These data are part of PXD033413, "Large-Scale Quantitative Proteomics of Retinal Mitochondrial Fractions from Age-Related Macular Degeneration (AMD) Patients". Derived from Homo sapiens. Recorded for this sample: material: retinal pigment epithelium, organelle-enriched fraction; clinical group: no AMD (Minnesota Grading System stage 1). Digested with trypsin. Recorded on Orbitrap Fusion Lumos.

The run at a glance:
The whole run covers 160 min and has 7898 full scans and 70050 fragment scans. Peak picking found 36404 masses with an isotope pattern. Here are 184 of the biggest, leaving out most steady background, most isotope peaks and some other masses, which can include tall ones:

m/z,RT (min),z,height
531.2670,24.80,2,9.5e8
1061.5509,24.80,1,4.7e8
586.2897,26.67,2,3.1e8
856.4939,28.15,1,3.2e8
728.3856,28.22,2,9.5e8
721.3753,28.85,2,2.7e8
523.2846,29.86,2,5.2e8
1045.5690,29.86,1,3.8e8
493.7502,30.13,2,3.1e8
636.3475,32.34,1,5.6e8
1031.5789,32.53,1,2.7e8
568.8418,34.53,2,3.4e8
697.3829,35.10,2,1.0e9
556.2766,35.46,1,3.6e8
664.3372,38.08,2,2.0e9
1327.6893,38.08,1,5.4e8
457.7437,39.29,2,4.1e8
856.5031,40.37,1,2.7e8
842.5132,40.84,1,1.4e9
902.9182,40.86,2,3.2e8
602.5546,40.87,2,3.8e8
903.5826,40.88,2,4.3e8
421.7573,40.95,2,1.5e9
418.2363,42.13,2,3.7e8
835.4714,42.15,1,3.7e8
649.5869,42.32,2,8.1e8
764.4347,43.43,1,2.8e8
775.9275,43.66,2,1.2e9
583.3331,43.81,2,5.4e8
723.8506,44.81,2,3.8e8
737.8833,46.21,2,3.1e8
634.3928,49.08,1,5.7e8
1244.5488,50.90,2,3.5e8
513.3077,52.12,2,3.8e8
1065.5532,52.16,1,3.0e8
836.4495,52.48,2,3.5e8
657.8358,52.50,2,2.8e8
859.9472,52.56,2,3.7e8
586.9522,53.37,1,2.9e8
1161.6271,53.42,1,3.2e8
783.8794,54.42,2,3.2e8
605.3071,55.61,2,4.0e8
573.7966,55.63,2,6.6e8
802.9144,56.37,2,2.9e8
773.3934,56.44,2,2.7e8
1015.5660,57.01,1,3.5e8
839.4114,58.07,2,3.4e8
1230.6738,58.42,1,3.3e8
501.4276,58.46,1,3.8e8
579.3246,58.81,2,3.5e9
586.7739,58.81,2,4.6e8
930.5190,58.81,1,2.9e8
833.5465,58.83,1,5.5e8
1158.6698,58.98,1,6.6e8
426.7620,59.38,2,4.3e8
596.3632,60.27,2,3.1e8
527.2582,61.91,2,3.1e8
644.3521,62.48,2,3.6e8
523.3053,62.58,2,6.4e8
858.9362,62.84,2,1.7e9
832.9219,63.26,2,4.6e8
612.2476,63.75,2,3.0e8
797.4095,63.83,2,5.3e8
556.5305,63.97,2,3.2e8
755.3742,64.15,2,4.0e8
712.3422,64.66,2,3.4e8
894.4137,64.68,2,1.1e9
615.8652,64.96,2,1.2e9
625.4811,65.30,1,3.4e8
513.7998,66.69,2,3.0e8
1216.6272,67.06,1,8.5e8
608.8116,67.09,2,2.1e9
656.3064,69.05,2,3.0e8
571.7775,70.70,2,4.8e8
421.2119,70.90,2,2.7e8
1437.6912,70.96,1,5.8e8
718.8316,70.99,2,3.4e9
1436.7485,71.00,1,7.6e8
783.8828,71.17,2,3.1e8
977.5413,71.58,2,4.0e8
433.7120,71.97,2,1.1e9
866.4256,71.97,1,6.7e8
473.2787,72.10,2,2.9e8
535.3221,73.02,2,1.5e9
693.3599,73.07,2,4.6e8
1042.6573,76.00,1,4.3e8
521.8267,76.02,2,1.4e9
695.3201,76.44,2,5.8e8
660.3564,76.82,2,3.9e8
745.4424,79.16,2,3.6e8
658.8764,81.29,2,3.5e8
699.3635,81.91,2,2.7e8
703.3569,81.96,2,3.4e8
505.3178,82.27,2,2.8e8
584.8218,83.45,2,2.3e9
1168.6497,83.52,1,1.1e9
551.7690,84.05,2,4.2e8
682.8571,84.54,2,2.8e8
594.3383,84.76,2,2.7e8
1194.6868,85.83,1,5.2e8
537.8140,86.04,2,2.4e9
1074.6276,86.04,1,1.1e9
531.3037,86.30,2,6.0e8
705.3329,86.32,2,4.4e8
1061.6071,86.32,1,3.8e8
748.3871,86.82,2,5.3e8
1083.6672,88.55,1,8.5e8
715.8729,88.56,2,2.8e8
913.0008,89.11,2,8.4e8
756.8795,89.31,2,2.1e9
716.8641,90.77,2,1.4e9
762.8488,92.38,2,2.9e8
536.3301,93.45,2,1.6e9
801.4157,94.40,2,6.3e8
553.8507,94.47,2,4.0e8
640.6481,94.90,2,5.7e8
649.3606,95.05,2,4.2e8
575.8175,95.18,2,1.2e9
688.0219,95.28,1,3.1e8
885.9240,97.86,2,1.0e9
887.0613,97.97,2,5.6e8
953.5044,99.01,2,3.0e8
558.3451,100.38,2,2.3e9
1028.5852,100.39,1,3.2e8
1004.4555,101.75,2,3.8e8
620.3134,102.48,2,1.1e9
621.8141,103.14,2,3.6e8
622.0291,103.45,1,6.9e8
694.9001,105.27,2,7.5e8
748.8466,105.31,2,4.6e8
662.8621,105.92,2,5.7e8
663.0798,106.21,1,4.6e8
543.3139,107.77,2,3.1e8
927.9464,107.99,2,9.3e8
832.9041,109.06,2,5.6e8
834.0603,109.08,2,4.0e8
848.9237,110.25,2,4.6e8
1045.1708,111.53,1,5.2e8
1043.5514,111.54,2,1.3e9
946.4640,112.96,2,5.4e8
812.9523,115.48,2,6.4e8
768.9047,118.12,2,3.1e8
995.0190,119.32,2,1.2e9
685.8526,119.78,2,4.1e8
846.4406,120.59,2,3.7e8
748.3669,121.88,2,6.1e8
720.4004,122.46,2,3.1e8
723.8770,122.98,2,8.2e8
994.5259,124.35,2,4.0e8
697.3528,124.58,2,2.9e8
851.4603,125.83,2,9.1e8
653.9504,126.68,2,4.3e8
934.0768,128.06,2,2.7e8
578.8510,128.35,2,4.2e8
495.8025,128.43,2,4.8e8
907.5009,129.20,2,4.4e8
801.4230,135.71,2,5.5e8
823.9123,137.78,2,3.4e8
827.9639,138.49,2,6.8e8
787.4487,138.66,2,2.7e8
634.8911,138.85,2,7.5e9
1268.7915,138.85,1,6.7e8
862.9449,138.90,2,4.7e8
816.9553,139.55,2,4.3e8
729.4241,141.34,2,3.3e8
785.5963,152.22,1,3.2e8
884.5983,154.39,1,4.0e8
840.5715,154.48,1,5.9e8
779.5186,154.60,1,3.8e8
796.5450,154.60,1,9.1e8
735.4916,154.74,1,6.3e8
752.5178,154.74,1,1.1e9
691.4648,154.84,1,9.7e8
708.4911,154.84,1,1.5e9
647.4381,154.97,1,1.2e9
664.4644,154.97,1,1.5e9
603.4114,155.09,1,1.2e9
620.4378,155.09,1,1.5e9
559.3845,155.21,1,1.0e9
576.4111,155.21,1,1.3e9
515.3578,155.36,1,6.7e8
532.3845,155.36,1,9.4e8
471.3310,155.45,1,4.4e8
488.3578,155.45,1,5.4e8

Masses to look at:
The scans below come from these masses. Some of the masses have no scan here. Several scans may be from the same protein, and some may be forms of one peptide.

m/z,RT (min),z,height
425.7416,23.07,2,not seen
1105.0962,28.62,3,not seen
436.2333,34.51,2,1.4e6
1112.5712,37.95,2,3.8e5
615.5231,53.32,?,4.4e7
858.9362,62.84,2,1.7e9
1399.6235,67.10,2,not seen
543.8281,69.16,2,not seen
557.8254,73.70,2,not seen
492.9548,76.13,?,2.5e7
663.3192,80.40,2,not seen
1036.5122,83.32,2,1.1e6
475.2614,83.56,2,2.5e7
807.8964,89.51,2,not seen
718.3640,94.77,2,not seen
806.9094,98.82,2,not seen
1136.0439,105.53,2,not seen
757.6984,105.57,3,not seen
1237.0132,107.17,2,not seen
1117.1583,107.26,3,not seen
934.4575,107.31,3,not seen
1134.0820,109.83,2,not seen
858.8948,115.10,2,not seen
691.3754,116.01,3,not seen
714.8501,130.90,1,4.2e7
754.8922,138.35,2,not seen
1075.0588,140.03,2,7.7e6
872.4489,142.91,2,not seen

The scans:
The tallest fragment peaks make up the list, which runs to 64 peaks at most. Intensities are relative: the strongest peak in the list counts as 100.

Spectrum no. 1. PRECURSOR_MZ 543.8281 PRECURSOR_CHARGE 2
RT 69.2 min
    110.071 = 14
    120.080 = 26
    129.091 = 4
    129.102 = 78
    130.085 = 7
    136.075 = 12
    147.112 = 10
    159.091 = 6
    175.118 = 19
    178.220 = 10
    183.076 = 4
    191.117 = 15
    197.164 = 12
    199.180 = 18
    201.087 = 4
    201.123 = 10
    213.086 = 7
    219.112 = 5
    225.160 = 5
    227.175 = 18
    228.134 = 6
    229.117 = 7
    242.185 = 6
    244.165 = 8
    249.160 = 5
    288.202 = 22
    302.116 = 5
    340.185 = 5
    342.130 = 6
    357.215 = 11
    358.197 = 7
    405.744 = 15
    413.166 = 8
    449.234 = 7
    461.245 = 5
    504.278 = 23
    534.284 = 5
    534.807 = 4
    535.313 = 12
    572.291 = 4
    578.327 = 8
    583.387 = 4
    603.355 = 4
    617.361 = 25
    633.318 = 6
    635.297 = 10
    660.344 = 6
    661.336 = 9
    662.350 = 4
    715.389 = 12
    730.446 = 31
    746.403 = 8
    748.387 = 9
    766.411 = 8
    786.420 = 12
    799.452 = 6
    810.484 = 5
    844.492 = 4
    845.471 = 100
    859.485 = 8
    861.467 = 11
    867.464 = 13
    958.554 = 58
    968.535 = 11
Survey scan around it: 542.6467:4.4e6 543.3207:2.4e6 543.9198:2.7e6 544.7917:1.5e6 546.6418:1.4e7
What each peak is: y1 +R at 175.118; y2 +L at 288.202; y4 +SE at 504.278; y5 +I at 617.361; y6 +L at 730.446; y7 +D at 845.471; y8 +L at 958.554; b2 +KL at 242.185; b3 +D at 357.215; b5 +LI at 583.387; b7 +SE at 799.452; b2-NH3 at 225.160; b3-NH3 at 340.185; precursor-NH3^2 at 535.313
Match: KLDLISELR
Match confidence: high
Protein: WASH complex subunit 4 (WASHC4, Q2M389)

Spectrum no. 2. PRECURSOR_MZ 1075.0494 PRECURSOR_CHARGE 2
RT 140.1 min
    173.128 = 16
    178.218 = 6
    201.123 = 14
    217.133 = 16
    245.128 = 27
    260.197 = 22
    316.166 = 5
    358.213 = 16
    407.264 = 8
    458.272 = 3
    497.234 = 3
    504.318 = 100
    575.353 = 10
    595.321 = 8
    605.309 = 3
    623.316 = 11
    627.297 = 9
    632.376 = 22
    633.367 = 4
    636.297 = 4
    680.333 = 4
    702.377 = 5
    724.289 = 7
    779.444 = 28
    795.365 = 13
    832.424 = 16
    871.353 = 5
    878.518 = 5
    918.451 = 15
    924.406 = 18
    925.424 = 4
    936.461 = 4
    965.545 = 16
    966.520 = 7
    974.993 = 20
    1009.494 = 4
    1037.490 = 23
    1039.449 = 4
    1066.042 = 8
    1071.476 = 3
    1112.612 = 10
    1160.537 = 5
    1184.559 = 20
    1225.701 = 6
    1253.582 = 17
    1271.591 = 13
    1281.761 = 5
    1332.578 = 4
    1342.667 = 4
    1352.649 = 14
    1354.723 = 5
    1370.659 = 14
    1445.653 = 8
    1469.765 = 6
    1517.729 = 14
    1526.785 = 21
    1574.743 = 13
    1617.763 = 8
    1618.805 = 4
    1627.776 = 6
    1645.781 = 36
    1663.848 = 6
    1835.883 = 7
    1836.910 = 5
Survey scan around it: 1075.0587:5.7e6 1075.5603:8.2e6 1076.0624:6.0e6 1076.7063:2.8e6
What each peak is: y2 +LK at 260.197; y3 +F at 407.264; y4 +P at 504.318; y5 +A at 575.353; y6 +G at 632.376; y7 +F at 779.444; y8 +V at 878.518; y9 +S at 965.545; y10 +F at 1112.612; y11 +L at 1225.701; y13 +DE at 1469.765; y14 +G at 1526.785; y15 +H at 1663.848; y15^2 at 832.424; y17 +GD at 1835.883; y17^2 at 918.451; y18^2 +I at 974.993; b2 +TV at 201.123; b6 at 623.316; b7 +G at 680.333; b8 +D at 795.365; b9 +E at 924.406; b10 +L at 1037.490; b11 +F at 1184.559; b12 +S at 1271.591; b12^2 at 636.297; b13 +V at 1370.659; b14 +F at 1517.729; b15 +G at 1574.743; b16 +A at 1645.781; b6-H2O at 605.309; b12-H2O at 1253.582; b12-H2O^2 at 627.297; b13-H2O at 1352.649; b16-H2O at 1627.776; a2 at 173.128; a6 at 595.321; a10 at 1009.494; a13 at 1342.667; precursor-H2O^2 at 1066.042; internal PF-CO at 217.133; internal PF at 245.128; internal APF at 316.166; internal PFL at 358.213
Match: TVIGDHGDELFSVFGAPFLK
Match confidence: high
Protein: Liver carboxylesterase 1 (CES1, P23141)

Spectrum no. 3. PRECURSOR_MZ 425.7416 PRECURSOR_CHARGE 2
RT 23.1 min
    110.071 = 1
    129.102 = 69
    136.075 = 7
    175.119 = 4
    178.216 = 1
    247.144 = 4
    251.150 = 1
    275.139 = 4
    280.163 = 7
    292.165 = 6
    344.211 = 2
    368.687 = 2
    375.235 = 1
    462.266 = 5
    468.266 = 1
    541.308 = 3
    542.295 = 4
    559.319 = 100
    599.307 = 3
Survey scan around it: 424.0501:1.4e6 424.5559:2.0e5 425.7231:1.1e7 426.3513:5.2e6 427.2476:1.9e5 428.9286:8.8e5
What each peak is: y1 +R at 175.119; y3 +SL at 375.235; y4 +S at 462.266; y5 +P at 559.319; y5^2 at 280.163; y6^2 +K at 344.211; b2 +YK at 292.165; y5-H2O at 541.308; y5-NH3 at 542.295; b2-NH3 at 275.139; imm Y at 136.075
Match: YKPSSLR
Match confidence: high
Protein: NADH dehydrogenase [ubiquinone] 1 beta subcomplex subunit 4 (NDUFB4, O95168)

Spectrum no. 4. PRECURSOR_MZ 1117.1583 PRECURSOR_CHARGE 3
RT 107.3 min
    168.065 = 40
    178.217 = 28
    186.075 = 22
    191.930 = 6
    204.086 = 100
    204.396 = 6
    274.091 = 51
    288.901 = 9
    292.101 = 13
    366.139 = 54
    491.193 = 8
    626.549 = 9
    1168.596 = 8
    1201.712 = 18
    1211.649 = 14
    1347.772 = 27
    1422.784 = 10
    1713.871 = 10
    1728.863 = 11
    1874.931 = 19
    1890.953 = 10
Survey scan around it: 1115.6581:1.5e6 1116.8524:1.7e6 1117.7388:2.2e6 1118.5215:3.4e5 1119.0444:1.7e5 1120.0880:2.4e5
What each peak is: no assignments
Match: unassigned

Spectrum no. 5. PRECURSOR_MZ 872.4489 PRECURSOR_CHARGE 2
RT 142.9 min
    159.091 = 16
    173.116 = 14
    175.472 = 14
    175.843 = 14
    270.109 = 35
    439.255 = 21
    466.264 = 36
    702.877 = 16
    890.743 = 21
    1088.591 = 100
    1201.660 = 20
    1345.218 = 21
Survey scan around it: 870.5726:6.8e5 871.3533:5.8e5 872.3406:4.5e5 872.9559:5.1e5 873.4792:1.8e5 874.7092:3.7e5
What each peak is: y9 at 1088.591; y10 +I at 1201.660; b3 +GPD at 270.109; internal PILD at 439.255; imm W at 159.091
Match: GPDWSIPILDFVEQK
Match confidence: low
Protein: Cilia- and flagella-associated protein 36 (CFAP36, Q96G28), if the peptide is right

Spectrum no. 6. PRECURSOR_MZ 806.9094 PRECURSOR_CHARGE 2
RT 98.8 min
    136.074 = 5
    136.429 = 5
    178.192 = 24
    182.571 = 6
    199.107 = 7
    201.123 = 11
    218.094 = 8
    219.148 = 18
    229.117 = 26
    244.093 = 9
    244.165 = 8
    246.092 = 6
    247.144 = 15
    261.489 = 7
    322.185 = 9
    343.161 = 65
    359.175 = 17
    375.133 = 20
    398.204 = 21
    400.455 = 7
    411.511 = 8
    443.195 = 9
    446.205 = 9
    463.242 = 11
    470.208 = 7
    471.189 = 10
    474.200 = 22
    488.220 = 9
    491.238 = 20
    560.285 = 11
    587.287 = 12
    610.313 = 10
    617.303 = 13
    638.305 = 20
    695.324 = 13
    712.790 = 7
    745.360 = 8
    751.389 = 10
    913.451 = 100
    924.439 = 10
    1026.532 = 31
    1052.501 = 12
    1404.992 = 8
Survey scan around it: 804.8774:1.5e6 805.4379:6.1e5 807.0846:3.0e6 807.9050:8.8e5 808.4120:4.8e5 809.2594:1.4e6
What each peak is: y5 at 560.285; y6 +G at 617.303; y7 +Q at 745.360; y9 +PA at 913.451; y10 +I at 1026.532; b2 +VE at 229.117; b3 +N at 343.161; b4 +M at 474.200; b5 +I at 587.287; a2 at 201.123; a4 at 446.205; internal NM-CO at 218.094; internal EN at 244.093; internal NM at 246.092; internal NMI at 359.175; internal ENM at 375.133; internal PAQGH at 491.238; internal PAQGHF at 638.305
Match: VENMIIPAQGHFGIS
Match confidence: high
Protein: Protein ERGIC-53 (LMAN1, P49257)

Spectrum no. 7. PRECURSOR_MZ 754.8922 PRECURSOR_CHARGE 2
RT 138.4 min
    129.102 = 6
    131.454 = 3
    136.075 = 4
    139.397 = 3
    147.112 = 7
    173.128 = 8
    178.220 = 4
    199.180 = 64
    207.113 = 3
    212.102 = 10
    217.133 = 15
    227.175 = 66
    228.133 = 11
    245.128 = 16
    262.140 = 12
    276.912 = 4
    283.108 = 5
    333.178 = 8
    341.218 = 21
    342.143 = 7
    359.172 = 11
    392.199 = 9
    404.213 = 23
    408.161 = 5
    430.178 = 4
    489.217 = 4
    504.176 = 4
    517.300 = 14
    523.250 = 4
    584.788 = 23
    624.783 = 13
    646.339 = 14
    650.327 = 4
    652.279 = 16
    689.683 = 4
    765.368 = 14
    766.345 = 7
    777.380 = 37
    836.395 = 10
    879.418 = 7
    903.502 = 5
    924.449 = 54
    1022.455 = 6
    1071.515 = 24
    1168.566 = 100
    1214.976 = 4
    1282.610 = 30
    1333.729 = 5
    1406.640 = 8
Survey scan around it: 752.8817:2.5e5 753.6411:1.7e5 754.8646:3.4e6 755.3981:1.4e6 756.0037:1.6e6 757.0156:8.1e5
What each peak is: y1 +K at 147.112; y2 +D at 262.140; y3 +A at 333.178; y4 +A at 404.213; y5 +I at 517.300; y6 +E at 646.339; y7 +M at 777.380; y8 +F at 924.449; y9 +F at 1071.515; y10 +P at 1168.566; y10^2 at 584.788; y11 +N at 1282.610; b2 +IL at 227.175; b3 +N at 341.218; y1-H2O at 129.102; a2 at 199.180; internal NP at 212.102; internal PF-CO at 217.133; internal LN at 228.133; internal PF at 245.128; internal NPF at 359.172; internal PFF at 392.199; internal FME at 408.161; internal PFFME at 652.279; internal PFFMEI at 765.368
Match: ILNPFFMEIAADK
Match confidence: high
Protein: CMP-N-acetylneuraminate-beta-galactosamide-alpha-2,3-sialyltransferase 4 (ST3GAL4, Q11206)

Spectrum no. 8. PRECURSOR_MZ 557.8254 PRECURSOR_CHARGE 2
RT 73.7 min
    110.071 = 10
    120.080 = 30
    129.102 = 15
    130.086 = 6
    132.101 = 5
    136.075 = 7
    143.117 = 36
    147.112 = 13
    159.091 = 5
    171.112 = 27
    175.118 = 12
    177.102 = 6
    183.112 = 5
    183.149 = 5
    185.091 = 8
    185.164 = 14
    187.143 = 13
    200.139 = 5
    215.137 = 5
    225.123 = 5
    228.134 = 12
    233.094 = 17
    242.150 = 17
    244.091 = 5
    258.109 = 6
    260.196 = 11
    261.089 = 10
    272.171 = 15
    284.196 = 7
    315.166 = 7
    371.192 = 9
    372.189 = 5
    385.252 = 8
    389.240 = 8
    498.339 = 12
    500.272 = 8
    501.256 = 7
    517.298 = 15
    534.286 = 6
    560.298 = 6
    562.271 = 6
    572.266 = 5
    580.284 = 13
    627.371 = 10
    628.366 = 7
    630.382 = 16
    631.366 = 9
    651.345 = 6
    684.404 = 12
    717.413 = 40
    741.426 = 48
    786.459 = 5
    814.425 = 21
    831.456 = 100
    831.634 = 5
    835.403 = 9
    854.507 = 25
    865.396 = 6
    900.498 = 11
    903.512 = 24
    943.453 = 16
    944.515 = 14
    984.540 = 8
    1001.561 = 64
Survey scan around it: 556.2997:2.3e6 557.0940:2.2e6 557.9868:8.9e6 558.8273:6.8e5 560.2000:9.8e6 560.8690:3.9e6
What each peak is: y1 +K at 147.112; y2 +L at 260.196; y3 +E at 389.240; y4 +Q at 517.298; y5 +L at 630.382; y6 +S at 717.413; y7 +N at 831.456; y9 +GI at 1001.561; b2 +LG at 171.112; b3 +I at 284.196; y1-H2O at 129.102; y1-NH3 at 130.086; y4-NH3 at 500.272; y7-NH3 at 814.425; y9-NH3 at 984.540; a2 at 143.117; internal IN-CO at 200.139; internal IN at 228.134; internal LQ at 242.150; internal QE at 258.109; internal INS at 315.166; internal LQE at 371.192; internal GINS at 372.189
Match: LGINSLQELK
Match confidence: high
Protein: Tumor protein D52 (TPD52, P55327)
Probably mixed in: EMLGGEIIPR, 2+, precursor 557.80. Ions: y1 at 175.118; b2 at 261.089; y2 at 272.171; y4 at 498.339; y6 at 684.404; y7 at 741.426; y8 at 854.507

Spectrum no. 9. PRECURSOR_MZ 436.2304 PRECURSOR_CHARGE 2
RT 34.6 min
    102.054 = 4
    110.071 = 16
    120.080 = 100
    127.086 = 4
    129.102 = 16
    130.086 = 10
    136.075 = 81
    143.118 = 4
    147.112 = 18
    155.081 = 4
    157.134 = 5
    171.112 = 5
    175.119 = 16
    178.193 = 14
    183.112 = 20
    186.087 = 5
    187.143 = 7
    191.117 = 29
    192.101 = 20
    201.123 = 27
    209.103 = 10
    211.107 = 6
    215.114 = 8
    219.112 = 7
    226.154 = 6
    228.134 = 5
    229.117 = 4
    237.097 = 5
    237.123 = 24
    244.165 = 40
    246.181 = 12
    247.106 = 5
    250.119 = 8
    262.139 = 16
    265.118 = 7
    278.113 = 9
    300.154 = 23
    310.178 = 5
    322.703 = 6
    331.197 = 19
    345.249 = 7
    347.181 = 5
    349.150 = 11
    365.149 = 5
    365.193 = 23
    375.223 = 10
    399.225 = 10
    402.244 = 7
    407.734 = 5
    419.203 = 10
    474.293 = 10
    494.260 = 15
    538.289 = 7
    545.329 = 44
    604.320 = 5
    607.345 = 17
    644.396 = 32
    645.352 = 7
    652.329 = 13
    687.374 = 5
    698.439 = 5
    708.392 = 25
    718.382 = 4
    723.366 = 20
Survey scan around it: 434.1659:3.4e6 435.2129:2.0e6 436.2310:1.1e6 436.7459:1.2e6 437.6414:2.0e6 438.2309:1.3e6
What each peak is: y1 +K at 147.112; y2 +P at 244.165; y3 +S at 331.197; y4 +Y at 494.260; y5 +I at 607.345; y6 +T at 708.392; b2 +YT at 265.118; y1-H2O at 129.102; y1-NH3 at 130.086; y2-H2O at 226.154; b2-H2O at 247.106; a2 at 237.123; imm Y at 136.075
Match: YTIYSPK
Match confidence: high
Protein: Leucine--tRNA ligase, cytoplasmic (LARS1, Q9P2J5)
Probably mixed in: FANYIDK, 2+, precursor 435.72. Ions: b2 at 219.112; y2 at 262.139; y3 at 375.223; y4 at 538.289; y5 at 652.329; y6 at 723.366

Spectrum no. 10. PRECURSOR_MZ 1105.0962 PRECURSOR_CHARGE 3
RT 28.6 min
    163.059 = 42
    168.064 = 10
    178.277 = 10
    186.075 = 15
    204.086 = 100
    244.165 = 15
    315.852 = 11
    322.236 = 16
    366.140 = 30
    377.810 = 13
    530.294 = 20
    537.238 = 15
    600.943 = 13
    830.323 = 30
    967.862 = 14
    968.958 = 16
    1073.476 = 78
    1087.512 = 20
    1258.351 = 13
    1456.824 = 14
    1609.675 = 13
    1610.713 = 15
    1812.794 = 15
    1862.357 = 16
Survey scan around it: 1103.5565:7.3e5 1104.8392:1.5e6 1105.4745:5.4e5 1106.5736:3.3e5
What each peak is: no assignments
Match: no reliable match

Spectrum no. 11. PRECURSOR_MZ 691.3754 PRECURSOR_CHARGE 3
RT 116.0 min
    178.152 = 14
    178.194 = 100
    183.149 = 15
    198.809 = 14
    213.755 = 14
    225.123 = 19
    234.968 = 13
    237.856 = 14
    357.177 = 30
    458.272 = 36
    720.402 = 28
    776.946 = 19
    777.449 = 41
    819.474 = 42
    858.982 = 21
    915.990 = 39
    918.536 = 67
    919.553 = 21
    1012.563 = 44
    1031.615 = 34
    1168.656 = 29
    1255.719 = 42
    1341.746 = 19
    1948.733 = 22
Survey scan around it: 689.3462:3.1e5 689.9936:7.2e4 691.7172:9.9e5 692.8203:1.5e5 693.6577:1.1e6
What each peak is: y4 at 458.272; y6 +YV at 720.402; y7 +V at 819.474; y8 +V at 918.536; y9 +L at 1031.615; y11 +SH at 1255.719; y14^2 +PSL at 776.946; y16^2 +DY at 915.990; b3 +LQD at 357.177; b2-NH3 at 225.123
Match: LQDYPSLSHLVVYVPSVR
Match confidence: high
Protein: GPI inositol-deacylase (PGAP1, Q75T13)

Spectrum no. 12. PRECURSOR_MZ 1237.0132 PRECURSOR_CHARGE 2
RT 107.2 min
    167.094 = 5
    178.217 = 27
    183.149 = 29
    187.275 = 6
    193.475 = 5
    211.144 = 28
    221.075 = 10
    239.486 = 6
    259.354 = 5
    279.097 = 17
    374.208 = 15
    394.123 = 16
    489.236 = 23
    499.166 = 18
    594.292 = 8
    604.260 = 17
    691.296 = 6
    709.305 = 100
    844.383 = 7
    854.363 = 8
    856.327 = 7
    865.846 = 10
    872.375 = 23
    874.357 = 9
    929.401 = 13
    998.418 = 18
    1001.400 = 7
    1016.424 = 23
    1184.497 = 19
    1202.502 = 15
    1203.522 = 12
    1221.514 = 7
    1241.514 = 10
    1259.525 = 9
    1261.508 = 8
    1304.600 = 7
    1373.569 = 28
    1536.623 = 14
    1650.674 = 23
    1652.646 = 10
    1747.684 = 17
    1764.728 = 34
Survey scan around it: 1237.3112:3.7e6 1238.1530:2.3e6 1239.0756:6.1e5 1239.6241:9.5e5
What each peak is: y2 +DS at 221.075; y4 +YD at 499.166; b5 at 594.292; b6 +D at 709.305; b7 +Y at 872.375; b8 +G at 929.401; b9 +S at 1016.424; b10 +W at 1202.502; b11 +G at 1259.525; b12 +N at 1373.569; b13 +Y at 1536.623; b14 +N at 1650.674; b15 +N at 1764.728; b20^2 at 1184.497; b6-H2O at 691.296; b7-H2O at 854.363; b9-H2O at 998.418; b11-H2O at 1241.514; b15-NH3 at 1747.684; b15-NH3^2 at 874.357; a7 at 844.383; internal PL-CO at 183.149; internal PL at 211.144; internal DY at 279.097; internal PLY at 374.208; internal YDD at 394.123; internal PLYDD at 604.260
Match: LLDDHDYGSWGNYNNPLYDDS
Match confidence: high
Protein: Prostate androgen-regulated mucin-like protein 1 (PARM1, Q6UWI2)

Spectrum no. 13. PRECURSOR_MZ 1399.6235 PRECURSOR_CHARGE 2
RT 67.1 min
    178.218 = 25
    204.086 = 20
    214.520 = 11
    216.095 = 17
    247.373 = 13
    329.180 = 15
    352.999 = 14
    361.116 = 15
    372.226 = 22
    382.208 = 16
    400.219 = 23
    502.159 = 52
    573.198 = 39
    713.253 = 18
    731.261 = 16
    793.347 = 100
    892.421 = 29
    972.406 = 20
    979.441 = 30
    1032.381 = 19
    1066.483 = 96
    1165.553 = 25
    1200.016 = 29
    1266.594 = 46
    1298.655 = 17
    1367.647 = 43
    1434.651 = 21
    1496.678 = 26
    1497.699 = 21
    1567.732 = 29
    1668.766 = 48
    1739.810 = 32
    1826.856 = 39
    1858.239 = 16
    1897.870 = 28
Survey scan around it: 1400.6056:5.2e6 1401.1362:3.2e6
What each peak is: y8 at 793.347; y9 +V at 892.421; y10 +S at 979.441; y11 +S at 1066.483; y12 +V at 1165.553; y13 +T at 1266.594; y14 +T at 1367.647; y15 +E at 1496.678; y16 +A at 1567.732; y17 +T at 1668.766; y18 +A at 1739.810; y19 +S at 1826.856; y20 +A at 1897.870; y24^2 at 1200.016; b3 +SAG at 216.095; b4 +L at 329.180; b5 +A at 400.219; b10 at 972.406; b5-H2O at 382.208; internal C(+57.02)EA at 361.116; internal PDC(+57.02)E at 502.159; internal PDC(+57.02)EA at 573.198
Match: SAGLAPDC(+57.02)EASATAETTVSSVGTC(+57.02)EAAGK
Match confidence: high
Protein: Adenosine 5'-monophosphoramidase HINT3 (HINT3, Q9NQE9)

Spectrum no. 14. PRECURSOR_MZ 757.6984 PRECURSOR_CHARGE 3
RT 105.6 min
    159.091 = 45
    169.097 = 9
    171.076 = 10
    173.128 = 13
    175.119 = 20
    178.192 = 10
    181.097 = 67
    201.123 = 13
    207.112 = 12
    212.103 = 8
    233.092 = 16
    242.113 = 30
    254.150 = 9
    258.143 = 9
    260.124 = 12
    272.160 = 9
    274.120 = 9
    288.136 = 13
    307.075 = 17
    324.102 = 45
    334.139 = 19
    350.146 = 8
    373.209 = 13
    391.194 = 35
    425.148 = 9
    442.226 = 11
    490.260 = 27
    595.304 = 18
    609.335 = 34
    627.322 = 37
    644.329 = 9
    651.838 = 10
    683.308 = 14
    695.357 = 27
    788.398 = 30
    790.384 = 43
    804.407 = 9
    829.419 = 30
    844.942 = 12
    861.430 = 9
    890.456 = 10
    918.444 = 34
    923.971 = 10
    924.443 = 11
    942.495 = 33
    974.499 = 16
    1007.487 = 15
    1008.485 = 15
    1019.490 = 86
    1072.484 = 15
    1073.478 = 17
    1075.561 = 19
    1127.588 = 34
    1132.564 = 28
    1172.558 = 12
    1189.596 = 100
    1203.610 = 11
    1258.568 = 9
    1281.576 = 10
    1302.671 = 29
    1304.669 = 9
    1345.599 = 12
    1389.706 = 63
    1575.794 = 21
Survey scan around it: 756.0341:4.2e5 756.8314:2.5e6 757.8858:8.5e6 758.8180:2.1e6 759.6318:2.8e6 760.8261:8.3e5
What each peak is: y1 +R at 175.119; y3 +SE at 391.194; y4 +V at 490.260; y5 +H at 627.322; y6 +Y at 790.384; y7 +Q at 918.444; y8 +T at 1019.490; y9 +L at 1132.564; y10 +G at 1189.596; y10^2 at 595.304; y11 +L at 1302.671; y11^2 at 651.838; y12 +S at 1389.706; y12^2 at 695.357; y13 +W at 1575.794; y13^2 at 788.398; y14^2 +L at 844.942; y16^2 +SA at 923.971; y17^2 +T at 974.499; b2 +YC(+57.02) at 324.102; b3 +T at 425.148; y10-NH3 at 1172.558; internal SL-CO at 173.128; internal SL at 201.123; internal TSA-H2O at 242.113; internal SAL-H2O at 254.150; internal SLG at 258.143; internal TSA at 260.124; internal SAL at 272.160; internal WS at 274.120; internal TSAL at 373.209; imm W at 159.091
Match: YC(+57.02)TSALWSLGLTQYHVSER
Match confidence: high
Protein: Aquaporin-11 (AQP11, Q8NBQ7)

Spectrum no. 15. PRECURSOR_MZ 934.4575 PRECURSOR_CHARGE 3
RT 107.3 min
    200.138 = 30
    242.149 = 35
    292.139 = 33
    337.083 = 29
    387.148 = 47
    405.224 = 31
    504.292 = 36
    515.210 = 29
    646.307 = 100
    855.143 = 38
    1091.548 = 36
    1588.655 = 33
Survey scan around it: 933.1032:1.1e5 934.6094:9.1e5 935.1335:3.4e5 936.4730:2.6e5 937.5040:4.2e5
What each peak is: y6 at 646.307; b3 +GPH at 292.139; b4 +L at 405.224; b5 +V at 504.292; b11 at 1091.548; y2-H2O at 242.149; internal PSSD at 387.148; internal PSSDQ at 515.210
Match: GPHLVQSDGTVPFWAHAGNAIPSSDQI
Match confidence: low
Protein: Protein ERGIC-53 (LMAN1, P49257), if the peptide is right

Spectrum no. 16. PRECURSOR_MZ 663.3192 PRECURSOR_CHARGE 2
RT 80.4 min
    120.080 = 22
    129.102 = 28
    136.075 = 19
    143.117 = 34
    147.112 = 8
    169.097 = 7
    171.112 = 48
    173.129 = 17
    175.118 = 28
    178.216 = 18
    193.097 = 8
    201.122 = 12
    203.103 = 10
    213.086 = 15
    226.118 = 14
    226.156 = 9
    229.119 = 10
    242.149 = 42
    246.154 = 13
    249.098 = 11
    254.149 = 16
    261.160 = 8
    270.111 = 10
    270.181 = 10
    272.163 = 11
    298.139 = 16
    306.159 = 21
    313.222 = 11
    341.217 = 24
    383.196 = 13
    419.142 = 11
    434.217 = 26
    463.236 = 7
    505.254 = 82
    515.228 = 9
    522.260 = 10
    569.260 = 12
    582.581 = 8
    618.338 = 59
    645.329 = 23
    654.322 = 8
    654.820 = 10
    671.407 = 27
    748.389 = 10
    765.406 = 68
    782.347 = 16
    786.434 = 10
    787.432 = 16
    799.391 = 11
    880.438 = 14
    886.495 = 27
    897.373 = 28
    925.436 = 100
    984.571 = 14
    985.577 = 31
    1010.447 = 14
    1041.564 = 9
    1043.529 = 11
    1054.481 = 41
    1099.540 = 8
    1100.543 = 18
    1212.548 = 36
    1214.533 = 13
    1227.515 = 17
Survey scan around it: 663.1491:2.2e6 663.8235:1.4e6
What each peak is: y1 +R at 175.118; y2 +M at 306.159; y3 +Q at 434.217; y4 +A at 505.254; y5 +L at 618.338; y6 +F at 765.406; y7 +C(+57.02) at 925.436; y8 +E at 1054.481; y10 +GT at 1212.548; b2 +LG at 171.112; b3 +T at 272.163; y9-H2O^2 at 569.260; b3-H2O at 254.149; b4-H2O at 383.196; a2 at 143.117; internal FL at 261.160; imm F at 120.080
Match: LGTEC(+57.02)FLAQMR
Match confidence: high
Protein: Centromere/kinetochore protein zw10 homolog (ZW10, O43264)

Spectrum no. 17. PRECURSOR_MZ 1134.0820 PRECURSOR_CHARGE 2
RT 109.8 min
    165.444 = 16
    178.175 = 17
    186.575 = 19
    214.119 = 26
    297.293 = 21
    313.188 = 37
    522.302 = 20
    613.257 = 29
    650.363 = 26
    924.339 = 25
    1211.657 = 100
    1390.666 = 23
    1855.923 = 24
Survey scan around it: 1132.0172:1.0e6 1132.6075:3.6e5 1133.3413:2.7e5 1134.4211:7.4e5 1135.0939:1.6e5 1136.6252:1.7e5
What each peak is: y4 at 522.302; y5 +Q at 650.363; y10 at 1211.657; y16 at 1855.923; b2 +NV at 214.119; b3 +V at 313.188
Match: NVVVAC(+57.02)ENGLPVHLDQSIFR
Match confidence: fairly high
Protein: Angiogenin (ANG, P03950)

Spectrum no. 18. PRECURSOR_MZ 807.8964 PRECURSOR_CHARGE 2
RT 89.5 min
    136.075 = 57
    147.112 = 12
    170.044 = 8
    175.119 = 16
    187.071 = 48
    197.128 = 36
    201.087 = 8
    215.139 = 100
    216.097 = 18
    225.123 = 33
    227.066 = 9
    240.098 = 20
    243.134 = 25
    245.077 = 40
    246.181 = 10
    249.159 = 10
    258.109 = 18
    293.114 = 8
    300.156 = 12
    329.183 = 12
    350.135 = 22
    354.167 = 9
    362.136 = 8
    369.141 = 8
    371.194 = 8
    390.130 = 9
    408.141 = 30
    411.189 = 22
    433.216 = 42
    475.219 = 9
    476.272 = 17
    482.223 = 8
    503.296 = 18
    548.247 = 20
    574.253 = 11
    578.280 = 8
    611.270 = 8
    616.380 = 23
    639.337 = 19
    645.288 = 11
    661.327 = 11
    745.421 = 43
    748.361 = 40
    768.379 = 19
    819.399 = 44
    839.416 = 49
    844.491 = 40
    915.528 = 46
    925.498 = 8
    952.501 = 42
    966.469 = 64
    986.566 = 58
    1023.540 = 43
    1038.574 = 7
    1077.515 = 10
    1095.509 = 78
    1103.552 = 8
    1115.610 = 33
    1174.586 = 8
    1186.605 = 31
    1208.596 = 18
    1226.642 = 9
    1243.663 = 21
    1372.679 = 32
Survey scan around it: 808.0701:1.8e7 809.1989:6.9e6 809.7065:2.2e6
What each peak is: y1 +K at 147.112; y2 +V at 246.181; y4 +TE at 476.272; y5 +Y at 639.337; y6 +E at 768.379; y7 +A at 839.416; y8 +L at 952.501; y9 +A at 1023.540; y10 +Y at 1186.605; b2 +EL at 243.134; b3 +G at 300.156; b2-H2O at 225.123; b4-H2O at 411.189; b5-H2O at 574.253; b6-H2O at 645.288; a2 at 215.139; internal GEY at 350.135; imm Y at 136.075
Match: ELGEYALAEYTEVK
Match confidence: high
Protein: Retinaldehyde dehydrogenase 3 (ALDH1A3, P47895)

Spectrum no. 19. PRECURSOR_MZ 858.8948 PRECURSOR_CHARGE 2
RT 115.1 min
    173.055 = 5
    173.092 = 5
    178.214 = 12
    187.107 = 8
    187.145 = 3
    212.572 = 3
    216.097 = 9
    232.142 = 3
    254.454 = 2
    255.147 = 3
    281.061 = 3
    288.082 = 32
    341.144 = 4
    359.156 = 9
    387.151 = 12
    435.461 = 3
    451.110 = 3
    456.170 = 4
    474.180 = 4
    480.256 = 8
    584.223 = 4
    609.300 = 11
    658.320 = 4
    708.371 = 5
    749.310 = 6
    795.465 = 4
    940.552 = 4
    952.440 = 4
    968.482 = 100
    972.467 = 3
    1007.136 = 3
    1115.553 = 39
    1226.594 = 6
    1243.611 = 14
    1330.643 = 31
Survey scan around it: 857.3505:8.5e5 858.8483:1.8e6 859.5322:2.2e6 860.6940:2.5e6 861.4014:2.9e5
What each peak is: y2 +GR at 232.142; y4 +FT at 480.256; y5 +E at 609.300; y6 +V at 708.371; y8 +PY at 968.482; y9 +F at 1115.553; y10 +Q at 1243.611; y11 +S at 1330.643; b2 +N(+0.98)G at 173.055; b3 +D at 288.082; b4 +V at 387.151; b5 +S at 474.180; b7 +QF at 749.310; y10-NH3 at 1226.594; b5-H2O at 456.170; a4 at 359.156; internal VS at 187.107; internal SQ at 216.097
Match: N(+0.98)GDVSQFPYVEFTGR
Match confidence: high
Protein: Transmembrane protein 106B (TMEM106B, Q9NUM4)

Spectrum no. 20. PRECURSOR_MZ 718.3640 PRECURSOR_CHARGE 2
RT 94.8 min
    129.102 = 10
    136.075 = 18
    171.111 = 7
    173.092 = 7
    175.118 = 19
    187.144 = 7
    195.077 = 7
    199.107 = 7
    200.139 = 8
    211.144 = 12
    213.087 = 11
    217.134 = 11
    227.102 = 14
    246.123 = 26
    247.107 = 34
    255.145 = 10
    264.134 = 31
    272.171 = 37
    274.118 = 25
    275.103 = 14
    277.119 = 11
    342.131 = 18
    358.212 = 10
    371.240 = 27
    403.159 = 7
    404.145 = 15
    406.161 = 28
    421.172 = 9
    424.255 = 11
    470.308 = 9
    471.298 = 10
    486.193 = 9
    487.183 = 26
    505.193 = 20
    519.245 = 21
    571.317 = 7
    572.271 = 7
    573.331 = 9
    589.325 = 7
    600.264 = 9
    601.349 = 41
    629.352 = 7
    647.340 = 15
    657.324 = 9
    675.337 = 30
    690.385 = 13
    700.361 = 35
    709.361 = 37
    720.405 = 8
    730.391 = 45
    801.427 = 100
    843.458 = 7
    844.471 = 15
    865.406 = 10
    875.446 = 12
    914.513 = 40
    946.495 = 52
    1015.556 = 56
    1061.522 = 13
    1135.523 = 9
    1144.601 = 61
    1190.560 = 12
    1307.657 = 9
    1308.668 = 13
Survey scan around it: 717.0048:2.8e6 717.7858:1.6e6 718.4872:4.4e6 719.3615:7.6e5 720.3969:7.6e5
What each peak is: y1 +R at 175.118; y2 +P at 272.171; y3 +V at 371.240; y4 +V at 470.308; y5 +M at 601.349; y6 +E at 730.391; y7 +A at 801.427; y8 +L at 914.513; y9 +T at 1015.556; y10 +E at 1144.601; y11 +Y at 1307.657; b3 +QYE at 421.172; y2-NH3 at 255.145; b2-H2O at 274.118; b2-NH3 at 275.103; b3-H2O at 403.159; b3-NH3 at 404.145; b4-NH3 at 505.193; a2 at 264.134; precursor-H2O^2 at 709.361; imm Y at 136.075; y11 13C at 1308.668
Match: QYETLAEMVVPR
Match confidence: high
Protein: V-type proton ATPase subunit C 1 (ATP6V1C1, P21283)

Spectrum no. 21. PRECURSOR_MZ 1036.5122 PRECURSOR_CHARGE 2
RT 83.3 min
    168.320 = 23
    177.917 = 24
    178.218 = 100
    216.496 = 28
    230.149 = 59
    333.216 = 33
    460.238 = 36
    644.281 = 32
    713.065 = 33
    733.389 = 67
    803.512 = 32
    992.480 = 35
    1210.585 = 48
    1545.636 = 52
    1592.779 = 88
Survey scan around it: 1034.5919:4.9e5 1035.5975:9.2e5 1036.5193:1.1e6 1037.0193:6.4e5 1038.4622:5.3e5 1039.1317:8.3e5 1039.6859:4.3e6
What each peak is: y3 +SVK at 333.216; y7 at 733.389; y10 +GAM at 992.480; y12 +FA at 1210.585; y16 at 1592.779
Match: YSTKPDAVFAGAMPTMASVK
Match confidence: fairly high
Protein: Protein C-mannosyl-transferase DPY19L1 (DPY19L1, Q2PZI1)

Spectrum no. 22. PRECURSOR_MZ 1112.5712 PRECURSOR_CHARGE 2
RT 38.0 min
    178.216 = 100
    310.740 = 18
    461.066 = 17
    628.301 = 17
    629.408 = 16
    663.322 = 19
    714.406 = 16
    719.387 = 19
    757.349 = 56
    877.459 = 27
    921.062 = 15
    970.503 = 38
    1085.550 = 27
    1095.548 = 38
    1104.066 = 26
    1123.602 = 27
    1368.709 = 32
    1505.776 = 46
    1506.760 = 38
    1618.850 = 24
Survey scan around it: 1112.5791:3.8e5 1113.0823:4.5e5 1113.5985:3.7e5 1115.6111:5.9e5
What each peak is: y7 at 663.322; y11 at 1123.602; y14 +GST at 1368.709; y15 +H at 1505.776; y19^2 at 970.503; b7 at 719.387; b16 at 1618.850; precursor-NH3^2 at 1104.066
Match: GQVPSHLHGSTPIHLGATAGMR
Match confidence: fairly high
Protein: Ectonucleoside triphosphate diphosphohydrolase 3 (ENTPD3, O75355)

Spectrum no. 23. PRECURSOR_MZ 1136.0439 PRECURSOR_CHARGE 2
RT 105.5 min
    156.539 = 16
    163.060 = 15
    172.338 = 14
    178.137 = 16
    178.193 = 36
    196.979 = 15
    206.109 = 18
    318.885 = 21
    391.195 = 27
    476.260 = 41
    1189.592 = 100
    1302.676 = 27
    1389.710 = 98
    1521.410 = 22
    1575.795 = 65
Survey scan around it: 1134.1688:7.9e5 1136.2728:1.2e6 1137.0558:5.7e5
Same neutral mass as scan 14, in a different charge state and at about the same time. Shared peaks include that scan's y3, y10, y11, y12 and y13.
What each peak is: y3 +SER at 391.195; y10 at 1189.592; y11 +L at 1302.676; y12 +S at 1389.710; y13 +W at 1575.795
Match: YC(+57.02)TSALWSLGLTQYHVSER
Match confidence: fairly high
Protein: Aquaporin-11 (AQP11, Q8NBQ7)

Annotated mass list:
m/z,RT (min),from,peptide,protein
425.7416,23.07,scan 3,YKPSSLR,NDUFB4
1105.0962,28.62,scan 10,not assigned,-
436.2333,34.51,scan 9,YTIYSPK,LARS1
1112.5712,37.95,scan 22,GQVPSHLHGSTPIHLGATAGMR,ENTPD3
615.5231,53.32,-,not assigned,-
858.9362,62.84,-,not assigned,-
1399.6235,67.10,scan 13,SAGLAPDC(+57.02)EASATAETTVSSVGTC(+57.02)EAAGK,HINT3
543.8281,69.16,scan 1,KLDLISELR,WASHC4
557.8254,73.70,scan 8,LGINSLQELK,TPD52
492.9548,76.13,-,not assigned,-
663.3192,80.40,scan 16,LGTEC(+57.02)FLAQMR,ZW10
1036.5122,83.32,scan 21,YSTKPDAVFAGAMPTMASVK,DPY19L1
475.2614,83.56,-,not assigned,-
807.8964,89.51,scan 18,ELGEYALAEYTEVK,ALDH1A3
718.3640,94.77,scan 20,QYETLAEMVVPR,ATP6V1C1
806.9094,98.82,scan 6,VENMIIPAQGHFGIS,LMAN1
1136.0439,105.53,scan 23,YC(+57.02)TSALWSLGLTQYHVSER,AQP11
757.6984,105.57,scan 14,YC(+57.02)TSALWSLGLTQYHVSER,AQP11
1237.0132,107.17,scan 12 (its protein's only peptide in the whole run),LLDDHDYGSWGNYNNPLYDDS,PARM1 (rests on one peptide)
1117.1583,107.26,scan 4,not assigned,-
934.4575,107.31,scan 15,GPHLVQSDGTVPFWAHAGNAIPSSDQI (uncertain),"LMAN1, if the peptide is right"
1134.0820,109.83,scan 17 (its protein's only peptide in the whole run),NVVVAC(+57.02)ENGLPVHLDQSIFR,ANG (rests on one peptide)
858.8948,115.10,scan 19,N(+0.98)GDVSQFPYVEFTGR,TMEM106B
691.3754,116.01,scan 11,LQDYPSLSHLVVYVPSVR,PGAP1
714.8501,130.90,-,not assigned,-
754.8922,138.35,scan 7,ILNPFFMEIAADK,ST3GAL4
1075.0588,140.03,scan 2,TVIGDHGDELFSVFGAPFLK,CES1
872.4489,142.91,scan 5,GPDWSIPILDFVEQK (uncertain),"CFAP36, if the peptide is right"